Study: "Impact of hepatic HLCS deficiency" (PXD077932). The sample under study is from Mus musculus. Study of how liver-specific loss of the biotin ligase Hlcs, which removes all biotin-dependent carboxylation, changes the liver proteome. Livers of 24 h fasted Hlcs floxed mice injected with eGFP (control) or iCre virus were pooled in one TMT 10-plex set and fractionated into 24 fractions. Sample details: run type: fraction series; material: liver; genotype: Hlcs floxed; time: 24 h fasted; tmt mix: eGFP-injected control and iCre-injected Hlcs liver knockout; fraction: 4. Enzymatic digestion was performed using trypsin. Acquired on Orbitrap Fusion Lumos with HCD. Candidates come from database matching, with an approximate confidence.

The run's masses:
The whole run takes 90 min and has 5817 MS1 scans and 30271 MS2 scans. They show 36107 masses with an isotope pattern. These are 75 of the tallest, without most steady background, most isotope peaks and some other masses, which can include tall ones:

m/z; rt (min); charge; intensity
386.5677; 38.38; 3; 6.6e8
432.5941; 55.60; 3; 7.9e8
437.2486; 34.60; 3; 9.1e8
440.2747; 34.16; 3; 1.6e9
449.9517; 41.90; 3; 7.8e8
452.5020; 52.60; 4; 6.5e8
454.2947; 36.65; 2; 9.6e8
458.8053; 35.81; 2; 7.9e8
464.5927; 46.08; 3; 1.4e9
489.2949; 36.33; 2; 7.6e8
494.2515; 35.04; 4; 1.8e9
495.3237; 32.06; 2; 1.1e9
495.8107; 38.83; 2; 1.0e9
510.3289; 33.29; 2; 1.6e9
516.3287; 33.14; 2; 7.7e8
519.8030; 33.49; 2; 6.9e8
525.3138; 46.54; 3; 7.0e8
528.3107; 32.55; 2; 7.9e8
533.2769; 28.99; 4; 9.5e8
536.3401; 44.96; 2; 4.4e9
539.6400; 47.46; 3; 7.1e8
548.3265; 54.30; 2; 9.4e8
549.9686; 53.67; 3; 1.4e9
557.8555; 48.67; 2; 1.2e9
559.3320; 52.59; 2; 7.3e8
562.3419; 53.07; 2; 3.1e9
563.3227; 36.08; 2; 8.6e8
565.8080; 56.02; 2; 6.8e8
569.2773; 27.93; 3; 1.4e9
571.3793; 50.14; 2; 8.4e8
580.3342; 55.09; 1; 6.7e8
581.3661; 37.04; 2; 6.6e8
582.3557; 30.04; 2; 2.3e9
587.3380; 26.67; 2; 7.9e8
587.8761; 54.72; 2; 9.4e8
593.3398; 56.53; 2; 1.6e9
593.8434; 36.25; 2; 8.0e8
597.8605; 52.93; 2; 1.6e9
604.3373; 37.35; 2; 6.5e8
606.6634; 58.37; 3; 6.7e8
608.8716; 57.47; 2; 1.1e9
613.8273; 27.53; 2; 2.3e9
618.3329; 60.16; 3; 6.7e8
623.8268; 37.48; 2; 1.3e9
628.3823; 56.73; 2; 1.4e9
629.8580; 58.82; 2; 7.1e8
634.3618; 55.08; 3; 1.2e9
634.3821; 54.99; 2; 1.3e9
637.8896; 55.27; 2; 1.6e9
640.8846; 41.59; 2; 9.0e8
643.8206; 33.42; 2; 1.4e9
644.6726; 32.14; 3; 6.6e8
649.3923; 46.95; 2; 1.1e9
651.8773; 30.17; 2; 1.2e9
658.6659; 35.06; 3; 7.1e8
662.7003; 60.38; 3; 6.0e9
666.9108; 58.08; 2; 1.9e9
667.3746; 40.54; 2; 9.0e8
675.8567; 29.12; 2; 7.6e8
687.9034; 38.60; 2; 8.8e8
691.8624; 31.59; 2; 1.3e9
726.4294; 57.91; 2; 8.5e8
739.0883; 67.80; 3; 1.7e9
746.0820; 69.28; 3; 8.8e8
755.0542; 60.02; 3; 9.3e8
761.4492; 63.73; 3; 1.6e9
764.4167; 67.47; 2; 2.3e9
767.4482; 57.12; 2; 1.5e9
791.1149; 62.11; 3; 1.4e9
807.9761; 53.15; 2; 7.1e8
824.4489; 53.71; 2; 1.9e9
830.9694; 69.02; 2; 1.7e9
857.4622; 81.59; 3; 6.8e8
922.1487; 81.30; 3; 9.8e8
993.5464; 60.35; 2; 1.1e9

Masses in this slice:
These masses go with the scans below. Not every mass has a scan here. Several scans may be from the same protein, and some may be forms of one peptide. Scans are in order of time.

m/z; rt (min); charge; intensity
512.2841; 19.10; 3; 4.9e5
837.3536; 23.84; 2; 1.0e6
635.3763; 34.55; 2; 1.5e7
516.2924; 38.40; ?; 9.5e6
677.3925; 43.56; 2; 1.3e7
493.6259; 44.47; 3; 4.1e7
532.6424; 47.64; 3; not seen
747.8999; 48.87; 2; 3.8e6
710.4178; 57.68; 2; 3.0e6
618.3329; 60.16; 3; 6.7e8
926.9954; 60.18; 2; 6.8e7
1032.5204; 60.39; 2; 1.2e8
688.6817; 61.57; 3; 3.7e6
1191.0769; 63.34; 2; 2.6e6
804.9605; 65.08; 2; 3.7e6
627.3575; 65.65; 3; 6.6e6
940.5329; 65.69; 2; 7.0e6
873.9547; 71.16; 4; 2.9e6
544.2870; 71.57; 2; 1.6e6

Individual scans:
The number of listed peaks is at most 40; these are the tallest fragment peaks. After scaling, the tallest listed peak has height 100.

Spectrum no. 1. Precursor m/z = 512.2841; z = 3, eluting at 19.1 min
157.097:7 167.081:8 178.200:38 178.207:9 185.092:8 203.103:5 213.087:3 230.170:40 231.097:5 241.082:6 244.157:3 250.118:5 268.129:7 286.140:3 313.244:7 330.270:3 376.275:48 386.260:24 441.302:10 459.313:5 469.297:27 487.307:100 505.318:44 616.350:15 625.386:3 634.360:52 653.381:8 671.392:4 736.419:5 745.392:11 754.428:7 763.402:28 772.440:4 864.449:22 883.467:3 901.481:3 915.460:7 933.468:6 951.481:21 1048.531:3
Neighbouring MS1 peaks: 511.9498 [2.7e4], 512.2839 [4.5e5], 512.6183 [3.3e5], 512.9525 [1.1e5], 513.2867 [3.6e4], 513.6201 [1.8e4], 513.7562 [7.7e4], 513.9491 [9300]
Matches:
- EK(tmt)PSTEEEK(tmt) [99%]
Protein: Zinc transporter SLC39A7 (Slc39a7, Q31125)
What each peak is: 376.275 = y1, 505.318 = y2, 634.360 = y3, 763.402 = y4, 864.449 = y5, 951.481 = y6, 1048.531 = y7, 487.307 = b2, 244.157 = b2 2+, 671.392 = b4, 772.440 = b5, 901.481 = b6, 616.350 = y3-H2O, 745.392 = y4-H2O, 933.468 = y6-H2O, 469.297 = b2-H2O, 653.381 = b4-H2O, 754.428 = b5-H2O, 883.467 = b6-H2O, 459.313 = a2, 157.097 = internal PS-CO, 167.081 = internal PS-H2O, 185.092 = internal PS, 203.103 = internal TE-CO, 213.087 = internal TE-H2O, 231.097 = internal TE, 268.129 = internal PST-H2O, 286.140 = internal PST, 230.170 = intact tag

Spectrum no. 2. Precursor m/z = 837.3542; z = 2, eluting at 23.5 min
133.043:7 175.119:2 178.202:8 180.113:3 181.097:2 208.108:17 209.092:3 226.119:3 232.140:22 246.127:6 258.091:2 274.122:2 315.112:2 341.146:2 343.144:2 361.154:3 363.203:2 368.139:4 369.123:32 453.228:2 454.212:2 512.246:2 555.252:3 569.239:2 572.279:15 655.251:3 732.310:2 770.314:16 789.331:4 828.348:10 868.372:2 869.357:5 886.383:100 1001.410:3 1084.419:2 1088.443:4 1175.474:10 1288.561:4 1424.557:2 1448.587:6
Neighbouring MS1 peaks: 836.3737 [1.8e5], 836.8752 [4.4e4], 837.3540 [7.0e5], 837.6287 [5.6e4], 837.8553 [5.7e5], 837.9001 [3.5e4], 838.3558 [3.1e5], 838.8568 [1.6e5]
Matches:
- QPC(cam)LSSDPGC(cam)PQDGR [99%]
Protein: Biotinidase (Btd, Q8CIF4)
What each peak is: 175.119 = y1, 232.140 = y2, 572.279 = y5, 732.310 = y6, 789.331 = y7, 886.383 = y8, 1001.410 = y9, 1088.443 = y10, 1175.474 = y11, 1288.561 = y12, 1448.587 = y13, 226.119 = b2, 555.252 = y5-NH3, 868.372 = y8-H2O, 869.357 = y8-NH3, 208.108 = b2-H2O, 209.092 = b2-NH3, 368.139 = b3-H2O, 369.123 = b3-NH3, 569.239 = b5-NH3, 770.314 = b7-H2O, 1084.419 = b10-H2O, 1424.557 = b13-H2O, 828.348 = precursor-H2O 2+, 246.127 = internal C(cam)L-CO, 258.091 = internal PC(cam), 274.122 = internal C(cam)L, 315.112 = internal PGC(cam), 341.146 = internal PQD, 343.144 = internal C(cam)LS-H2O, 361.154 = internal C(cam)LS, 655.251 = internal PGC(cam)PQD, 133.043 = C(cam) immonium

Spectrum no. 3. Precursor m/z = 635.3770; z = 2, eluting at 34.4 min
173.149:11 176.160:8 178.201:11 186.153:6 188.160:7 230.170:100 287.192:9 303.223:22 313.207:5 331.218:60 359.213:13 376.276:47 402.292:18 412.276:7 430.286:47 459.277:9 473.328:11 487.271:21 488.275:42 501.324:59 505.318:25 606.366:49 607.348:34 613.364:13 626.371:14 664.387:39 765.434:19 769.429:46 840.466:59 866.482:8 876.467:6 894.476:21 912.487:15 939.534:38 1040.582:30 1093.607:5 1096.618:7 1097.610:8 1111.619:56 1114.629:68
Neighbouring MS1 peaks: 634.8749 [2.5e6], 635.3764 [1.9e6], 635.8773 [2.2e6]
Matches:
- (tmt)-TVAYTEK(tmt) [99%]
Protein: Protein disulfide-isomerase A3 (Pdia3, P27773)
What each peak is: 376.276 = y1, 505.318 = y2, 606.366 = y3, 769.429 = y4, 840.466 = y5, 939.534 = y6, 331.218 = b1, 430.286 = b2, 501.324 = b3, 664.387 = b4, 765.434 = b5, 894.476 = b6, 412.276 = b2-H2O, 876.467 = b6-H2O, 303.223 = a1, 402.292 = a2, 473.328 = a3, 866.482 = a6, 626.371 = precursor-H2O 2+, 230.170 = intact tag

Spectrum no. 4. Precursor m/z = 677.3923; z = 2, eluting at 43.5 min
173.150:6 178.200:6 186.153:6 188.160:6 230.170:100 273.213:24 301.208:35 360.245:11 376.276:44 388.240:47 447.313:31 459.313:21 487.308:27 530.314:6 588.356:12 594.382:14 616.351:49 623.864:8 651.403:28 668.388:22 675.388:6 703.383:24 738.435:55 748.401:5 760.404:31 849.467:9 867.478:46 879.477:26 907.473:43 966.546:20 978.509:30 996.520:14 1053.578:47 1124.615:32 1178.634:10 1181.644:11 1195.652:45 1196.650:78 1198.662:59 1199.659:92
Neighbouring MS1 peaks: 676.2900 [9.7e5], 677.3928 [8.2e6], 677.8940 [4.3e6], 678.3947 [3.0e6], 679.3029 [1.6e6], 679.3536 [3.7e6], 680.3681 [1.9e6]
Matches:
- (tmt)-ASVESGFAK(tmt) [99%]
Protein: Ferroptosis suppressor protein 1 (Aifm2, Q8BUE4)
What each peak is: 376.276 = y1, 447.313 = y2, 594.382 = y3, 651.403 = y4, 738.435 = y5, 867.478 = y6, 966.546 = y7, 1053.578 = y8, 301.208 = b1, 388.240 = b2, 487.308 = b3, 616.351 = b4, 703.383 = b5, 760.404 = b6, 907.473 = b7, 978.509 = b8, 849.467 = y6-H2O, 273.213 = a1, 360.245 = a2, 459.313 = a3, 588.356 = a4, 675.388 = a5, 879.477 = a7, 668.388 = precursor-H2O 2+, 230.170 = intact tag

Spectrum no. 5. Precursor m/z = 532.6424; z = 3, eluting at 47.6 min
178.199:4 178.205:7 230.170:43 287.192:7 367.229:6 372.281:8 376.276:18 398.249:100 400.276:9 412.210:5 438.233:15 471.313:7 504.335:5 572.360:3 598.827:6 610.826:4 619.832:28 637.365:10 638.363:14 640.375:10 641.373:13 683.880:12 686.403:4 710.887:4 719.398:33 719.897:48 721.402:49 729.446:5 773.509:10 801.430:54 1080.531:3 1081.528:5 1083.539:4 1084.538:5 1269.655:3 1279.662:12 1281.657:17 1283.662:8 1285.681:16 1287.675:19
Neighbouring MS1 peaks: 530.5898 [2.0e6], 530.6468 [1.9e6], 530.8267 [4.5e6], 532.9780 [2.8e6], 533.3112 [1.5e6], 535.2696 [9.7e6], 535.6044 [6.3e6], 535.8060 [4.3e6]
Matches:
- (tmt)-GIATNDVGIQK(tmt) + a sodium ion in place of a proton (+21.982 Da) (site open) [40%]
Protein: Electron transfer flavoprotein-ubiquinone oxidoreductase, mitochondrial (Etfdh, Q921G7), if the peptide is right
What each peak is: 376.276 = y1, 504.335 = y2, 773.509 = y5, 598.827 = y9 2+, 287.192 = b1, 400.276 = b2, 471.313 = b3, 572.360 = b4, 686.403 = b5, 372.281 = a2, 230.170 = intact tag

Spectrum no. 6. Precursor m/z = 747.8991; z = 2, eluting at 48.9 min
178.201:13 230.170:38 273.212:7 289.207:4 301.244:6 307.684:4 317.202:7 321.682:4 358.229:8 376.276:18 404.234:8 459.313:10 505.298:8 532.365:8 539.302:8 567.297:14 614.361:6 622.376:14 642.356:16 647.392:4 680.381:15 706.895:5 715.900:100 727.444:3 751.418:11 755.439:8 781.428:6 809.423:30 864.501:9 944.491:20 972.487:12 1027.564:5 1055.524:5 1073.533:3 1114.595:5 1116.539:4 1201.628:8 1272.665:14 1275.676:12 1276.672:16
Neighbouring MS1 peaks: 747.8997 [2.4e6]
Matches:
- (tmt)-SSYLEYM(ox)K(tmt) [99%]
Protein: Catechol O-methyltransferase (Comt, O88587)
What each peak is: 376.276 = y1, 317.202 = b1, 404.234 = b2, 567.297 = b3, 680.381 = b4, 809.423 = b5, 972.487 = b6, 459.313 = y2-CH4SO, 505.298 = y2-H2O, 622.376 = y3-CH4SO, 751.418 = y4-CH4SO, 864.501 = y5-CH4SO, 1027.564 = y6-CH4SO, 1114.595 = y7-CH4SO, 1055.524 = b7-CH4SO, 289.207 = a1, 539.302 = a3, 781.428 = a5, 944.491 = a6, 715.900 = precursor-CH4SO 2+, 230.170 = intact tag

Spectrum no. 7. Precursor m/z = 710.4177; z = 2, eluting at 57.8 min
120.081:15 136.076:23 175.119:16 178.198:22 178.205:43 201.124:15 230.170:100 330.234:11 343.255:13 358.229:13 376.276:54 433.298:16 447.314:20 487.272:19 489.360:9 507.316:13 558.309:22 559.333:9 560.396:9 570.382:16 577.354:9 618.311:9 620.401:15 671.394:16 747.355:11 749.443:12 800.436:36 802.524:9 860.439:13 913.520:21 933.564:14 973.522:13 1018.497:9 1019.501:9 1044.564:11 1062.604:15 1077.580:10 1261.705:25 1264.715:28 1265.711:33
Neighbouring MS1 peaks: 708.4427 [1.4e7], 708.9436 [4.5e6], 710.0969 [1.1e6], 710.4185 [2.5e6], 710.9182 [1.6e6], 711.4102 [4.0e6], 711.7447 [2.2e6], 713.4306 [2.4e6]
Matches:
- (tmt)-QEALELMK(tmt) [99%]
Protein: Biotinidase (Btd, Q8CIF4)
What each peak is: 376.276 = y1, 507.316 = y2, 620.401 = y3, 749.443 = y4, 933.564 = y6, 1062.604 = y7, 358.229 = b1, 487.272 = b2, 558.309 = b3, 671.394 = b4, 800.436 = b5, 913.520 = b6, 1044.564 = b7, 330.234 = a1, 230.170 = intact tag

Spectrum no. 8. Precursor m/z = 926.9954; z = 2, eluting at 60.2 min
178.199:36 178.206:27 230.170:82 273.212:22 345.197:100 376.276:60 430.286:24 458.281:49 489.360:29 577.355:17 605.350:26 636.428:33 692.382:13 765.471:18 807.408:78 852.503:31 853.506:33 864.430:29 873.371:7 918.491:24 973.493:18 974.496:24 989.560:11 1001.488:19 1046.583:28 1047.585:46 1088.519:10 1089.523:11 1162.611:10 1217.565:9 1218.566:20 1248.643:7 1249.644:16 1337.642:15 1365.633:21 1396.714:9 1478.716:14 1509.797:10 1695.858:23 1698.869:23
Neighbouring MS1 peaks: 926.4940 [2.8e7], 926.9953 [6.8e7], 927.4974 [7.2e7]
Matches:
- (tmt)-DLFSDGHSEFLK(tmt) [99%]
Protein: Protein disulfide-isomerase A3 (Pdia3, P27773)
What each peak is: 376.276 = y1, 489.360 = y2, 636.428 = y3, 765.471 = y4, 852.503 = y5, 989.560 = y6, 1046.583 = y7, 1248.643 = y9, 345.197 = b1, 458.281 = b2, 605.350 = b3, 692.382 = b4, 807.408 = b5, 864.430 = b6, 1001.488 = b7, 1088.519 = b8, 1217.565 = b9, 430.286 = a2, 577.355 = a3, 973.493 = a7, 918.491 = precursor-NH3 2+, 230.170 = intact tag, 853.506 = y5 iso1, 1089.523 = b8 iso1

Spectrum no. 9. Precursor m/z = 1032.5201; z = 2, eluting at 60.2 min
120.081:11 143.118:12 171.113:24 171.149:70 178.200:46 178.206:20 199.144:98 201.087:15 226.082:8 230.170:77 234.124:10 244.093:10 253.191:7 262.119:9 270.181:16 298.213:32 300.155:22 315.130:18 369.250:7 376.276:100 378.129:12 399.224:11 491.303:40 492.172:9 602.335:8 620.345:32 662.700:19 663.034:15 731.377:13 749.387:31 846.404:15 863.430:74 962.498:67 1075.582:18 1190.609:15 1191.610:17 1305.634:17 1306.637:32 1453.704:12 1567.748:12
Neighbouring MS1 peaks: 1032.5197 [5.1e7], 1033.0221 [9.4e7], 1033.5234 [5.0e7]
Matches:
- VVVAENFDDIVNEEDK(tmt) [99%]
Protein: Protein disulfide-isomerase A3 (Pdia3, P27773)
What each peak is: 376.276 = y1, 491.303 = y2, 620.345 = y3, 749.387 = y4, 863.430 = y5, 962.498 = y6, 1075.582 = y7, 1190.609 = y8, 1305.634 = y9, 199.144 = b2, 298.213 = b3, 369.250 = b4, 602.335 = y3-H2O, 731.377 = y4-H2O, 846.404 = y5-NH3, 171.149 = a2, 143.118 = internal VA-CO, 171.113 = internal VA, 201.087 = internal AE, 226.082 = internal EN-H2O, 234.124 = internal NF-CO, 244.093 = internal EN, 262.119 = internal NF, 270.181 = internal VVA, 300.155 = internal VAE, 315.130 = internal AEN, 378.129 = internal FDD, 399.224 = internal VVAE, 492.172 = internal NFDD, 120.081 = F immonium, 230.170 = intact tag, 1191.610 = y8 iso1

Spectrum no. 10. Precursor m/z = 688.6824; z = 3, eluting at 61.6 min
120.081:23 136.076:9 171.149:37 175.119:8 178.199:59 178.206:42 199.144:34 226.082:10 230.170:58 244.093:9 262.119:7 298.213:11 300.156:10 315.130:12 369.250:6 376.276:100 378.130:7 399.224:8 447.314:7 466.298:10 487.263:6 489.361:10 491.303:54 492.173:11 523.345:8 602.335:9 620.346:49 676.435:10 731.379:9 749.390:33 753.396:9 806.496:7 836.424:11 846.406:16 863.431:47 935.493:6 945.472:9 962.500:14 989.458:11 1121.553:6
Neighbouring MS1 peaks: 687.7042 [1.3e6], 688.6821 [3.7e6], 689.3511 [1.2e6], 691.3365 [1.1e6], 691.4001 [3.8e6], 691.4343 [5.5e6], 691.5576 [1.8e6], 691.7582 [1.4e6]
Same neutral mass as scan 9, at another charge. The peaks in common include that scan's b3, b4, y1, y2, y3, y4, y5 and y6.
Matches:
- VVVAENFDDIVNEEDK(tmt) [99%]
Protein: Protein disulfide-isomerase A3 (Pdia3, P27773)
What each peak is: 376.276 = y1, 491.303 = y2, 620.346 = y3, 749.390 = y4, 863.431 = y5, 962.500 = y6, 199.144 = b2, 298.213 = b3, 369.250 = b4, 989.458 = b9, 602.335 = y3-H2O, 731.379 = y4-H2O, 846.406 = y5-NH3, 945.472 = y6-NH3, 171.149 = a2, 226.082 = internal EN-H2O, 244.093 = internal EN, 262.119 = internal NF, 300.156 = internal VAE, 315.130 = internal AEN, 378.130 = internal FDD, 399.224 = internal VVAE, 492.173 = internal NFDD, 120.081 = F immonium, 230.170 = intact tag

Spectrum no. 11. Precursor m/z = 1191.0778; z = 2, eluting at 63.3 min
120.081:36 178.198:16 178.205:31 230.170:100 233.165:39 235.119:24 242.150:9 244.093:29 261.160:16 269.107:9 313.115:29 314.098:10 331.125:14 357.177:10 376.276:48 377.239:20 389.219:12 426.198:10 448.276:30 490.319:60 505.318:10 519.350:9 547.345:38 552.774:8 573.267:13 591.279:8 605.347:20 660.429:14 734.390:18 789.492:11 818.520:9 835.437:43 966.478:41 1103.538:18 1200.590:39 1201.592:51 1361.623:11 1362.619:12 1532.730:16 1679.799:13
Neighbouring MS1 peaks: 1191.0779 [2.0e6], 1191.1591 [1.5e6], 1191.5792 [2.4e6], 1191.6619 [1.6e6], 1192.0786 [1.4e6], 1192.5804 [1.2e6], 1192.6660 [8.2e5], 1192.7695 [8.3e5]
Matches:
- FIQDSIFGLC(cam)PHMTEDNK(tmt) [99%]
Protein: Protein disulfide-isomerase A3 (Pdia3, P27773)
What each peak is: 376.276 = y1, 490.319 = y2, 605.347 = y3, 734.390 = y4, 835.437 = y5, 966.478 = y6, 1103.538 = y7, 1200.590 = y8, 261.160 = b2, 389.219 = b3, 591.279 = b5, 573.267 = b5-H2O, 233.165 = a2, 235.119 = internal PH, 242.150 = internal IQ, 244.093 = internal QD, 269.107 = internal HM, 313.115 = internal QDS-H2O, 331.125 = internal QDS, 357.177 = internal IQD, 120.081 = F immonium, 230.170 = intact tag, 1201.592 = y8 iso1

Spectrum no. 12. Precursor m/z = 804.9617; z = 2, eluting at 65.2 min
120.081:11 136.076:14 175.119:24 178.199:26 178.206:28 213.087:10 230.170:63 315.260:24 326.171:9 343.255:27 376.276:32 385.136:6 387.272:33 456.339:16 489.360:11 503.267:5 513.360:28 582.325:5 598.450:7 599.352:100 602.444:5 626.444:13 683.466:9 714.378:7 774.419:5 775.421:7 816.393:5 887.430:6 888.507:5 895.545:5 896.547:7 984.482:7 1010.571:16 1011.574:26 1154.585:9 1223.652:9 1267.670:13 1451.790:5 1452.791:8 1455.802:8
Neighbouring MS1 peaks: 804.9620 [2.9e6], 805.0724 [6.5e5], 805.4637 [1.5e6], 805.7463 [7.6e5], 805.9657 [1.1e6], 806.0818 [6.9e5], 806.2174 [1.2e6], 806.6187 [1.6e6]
Matches:
- (tmt)-ILGIGPDDPDLVR [99%]
Protein: Lanosterol synthase (Lss, Q8BLN5)
What each peak is: 175.119 = y1, 387.272 = y3, 599.352 = y5, 714.378 = y6, 343.255 = b1, 456.339 = b2, 513.360 = b3, 626.444 = b4, 683.466 = b5, 895.545 = b7, 1010.571 = b8, 582.325 = y5-NH3, 315.260 = a1, 598.450 = a4, 213.087 = internal PD, 326.171 = internal PDL, 385.136 = internal GPDD, 230.170 = intact tag

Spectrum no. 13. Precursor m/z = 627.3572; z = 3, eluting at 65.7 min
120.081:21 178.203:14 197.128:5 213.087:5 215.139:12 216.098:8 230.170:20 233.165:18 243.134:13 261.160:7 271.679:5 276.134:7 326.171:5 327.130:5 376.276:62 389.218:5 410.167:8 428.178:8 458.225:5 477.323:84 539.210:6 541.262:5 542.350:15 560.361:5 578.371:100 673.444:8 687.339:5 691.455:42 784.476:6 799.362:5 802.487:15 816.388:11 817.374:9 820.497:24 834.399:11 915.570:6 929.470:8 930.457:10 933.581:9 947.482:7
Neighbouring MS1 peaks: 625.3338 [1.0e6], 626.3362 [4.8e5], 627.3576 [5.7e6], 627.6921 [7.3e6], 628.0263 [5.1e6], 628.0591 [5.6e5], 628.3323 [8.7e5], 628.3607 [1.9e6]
Matches:
- LFQTNTELLELTTK(tmt) [99%]
Protein: Phospholipid-transporting ATPase 11C (Atp11c, Q9QZW0)
What each peak is: 376.276 = y1, 477.323 = y2, 578.371 = y3, 691.455 = y4, 820.497 = y5, 933.581 = y6, 261.160 = b2, 389.218 = b3, 834.399 = b7, 947.482 = b8, 560.361 = y3-H2O, 673.444 = y4-H2O, 802.487 = y5-H2O, 915.570 = y6-H2O, 687.339 = b6-H2O, 816.388 = b7-H2O, 817.374 = b7-NH3, 929.470 = b8-H2O, 930.457 = b8-NH3, 233.165 = a2, 197.128 = internal LT-H2O, 215.139 = internal LT, 216.098 = internal TN, 243.134 = internal EL, 276.134 = internal FQ, 458.225 = internal NTEL, 120.081 = F immonium, 230.170 = intact tag

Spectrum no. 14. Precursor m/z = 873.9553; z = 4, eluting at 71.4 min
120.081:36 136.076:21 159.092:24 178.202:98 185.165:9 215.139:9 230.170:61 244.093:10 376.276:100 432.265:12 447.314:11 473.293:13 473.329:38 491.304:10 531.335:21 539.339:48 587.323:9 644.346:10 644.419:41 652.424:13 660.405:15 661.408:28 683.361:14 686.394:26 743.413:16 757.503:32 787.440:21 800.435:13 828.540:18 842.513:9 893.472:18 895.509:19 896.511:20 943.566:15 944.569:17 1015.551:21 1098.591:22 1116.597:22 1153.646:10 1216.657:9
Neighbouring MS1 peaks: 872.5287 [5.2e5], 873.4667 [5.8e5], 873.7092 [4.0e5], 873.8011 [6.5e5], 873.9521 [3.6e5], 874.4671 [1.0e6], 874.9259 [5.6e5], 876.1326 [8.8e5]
Matches:
- (tmt)-ADDIVGPVTHEIFENNVVHLM(ox)WQEPK(tmt) as its M+1 isotope [40%]
- (tmt)-ADDIVGPVTHEIFEN(deam)NVVHLM(ox)WQEPK(tmt) [10%]
- (tmt)-ADDIVGPVTHEIFENN(deam)VVHLM(ox)WQEPK(tmt) [5%]
Deamidation and a 13C precursor both add about 1 Da.
Protein: Insulin receptor (Insr, P15208), if the peptide is right
What each peak is (top candidate): 376.276 = y1, 473.329 = y2, 644.346 = b4, 743.413 = b5, 800.435 = b6, 1216.657 = b10-H2O, 120.081 = F immonium, 159.092 = W immonium, 230.170 = intact tag

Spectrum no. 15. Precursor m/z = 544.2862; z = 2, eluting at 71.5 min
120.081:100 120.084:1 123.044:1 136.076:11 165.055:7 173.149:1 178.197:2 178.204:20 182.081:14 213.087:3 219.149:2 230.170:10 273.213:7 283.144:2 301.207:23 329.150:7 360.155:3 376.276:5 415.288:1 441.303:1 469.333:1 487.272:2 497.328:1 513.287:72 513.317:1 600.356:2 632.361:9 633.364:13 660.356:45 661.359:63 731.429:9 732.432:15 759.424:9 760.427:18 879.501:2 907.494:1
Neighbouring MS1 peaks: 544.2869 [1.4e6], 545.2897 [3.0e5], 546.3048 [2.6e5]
Matches: unknown

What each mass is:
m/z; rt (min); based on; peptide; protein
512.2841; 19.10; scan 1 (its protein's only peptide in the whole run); EK(tmt)PSTEEEK(tmt); Slc39a7 (rests on one peptide)
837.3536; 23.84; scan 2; QPC(cam)LSSDPGC(cam)PQDGR; Btd
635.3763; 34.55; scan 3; (tmt)-TVAYTEK(tmt); Pdia3
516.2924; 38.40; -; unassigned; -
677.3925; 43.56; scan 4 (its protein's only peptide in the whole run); (tmt)-ASVESGFAK(tmt); Aifm2 (rests on one peptide)
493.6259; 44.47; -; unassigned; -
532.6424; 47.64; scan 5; (tmt)-GIATNDVGIQK(tmt) with a sodium ion in place of a proton (+21.982 Da) (unlocalised) (only a guess); Etfdh, if the peptide is right
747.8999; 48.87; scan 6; (tmt)-SSYLEYM(ox)K(tmt); Comt
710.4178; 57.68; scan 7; (tmt)-QEALELMK(tmt); Btd
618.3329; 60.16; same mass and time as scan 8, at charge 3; (tmt)-DLFSDGHSEFLK(tmt); Pdia3
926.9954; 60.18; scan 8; (tmt)-DLFSDGHSEFLK(tmt); Pdia3
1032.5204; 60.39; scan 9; VVVAENFDDIVNEEDK(tmt); Pdia3
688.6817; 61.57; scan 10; VVVAENFDDIVNEEDK(tmt); Pdia3
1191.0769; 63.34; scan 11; FIQDSIFGLC(cam)PHMTEDNK(tmt); Pdia3
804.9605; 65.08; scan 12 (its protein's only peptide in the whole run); (tmt)-ILGIGPDDPDLVR; Lss (rests on one peptide)
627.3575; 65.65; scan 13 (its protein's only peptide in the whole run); LFQTNTELLELTTK(tmt); Atp11c (rests on one peptide)
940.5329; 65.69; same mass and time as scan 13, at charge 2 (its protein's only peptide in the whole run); LFQTNTELLELTTK(tmt); Atp11c (rests on one peptide)
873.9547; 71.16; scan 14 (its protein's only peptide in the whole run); (tmt)-ADDIVGPVTHEIFENNVVHLM(ox)WQEPK(tmt) as its M+1 isotope (only a guess); Insr, if the peptide is right (rests on one peptide)
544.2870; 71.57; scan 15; unassigned; -

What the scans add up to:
- Scans 2 and 7: 2 peptides of Biotinidase (Btd, Q8CIF4). These scans cover residues 57-64 and 154-168 of its 520 residues.
- Scans 3, 8, 9, 10 and 11: 4 peptides of Protein disulfide-isomerase A3 (Pdia3, P27773). These scans cover residues 162-173, 219-225, 235-252 and 380-395 of its 505 residues.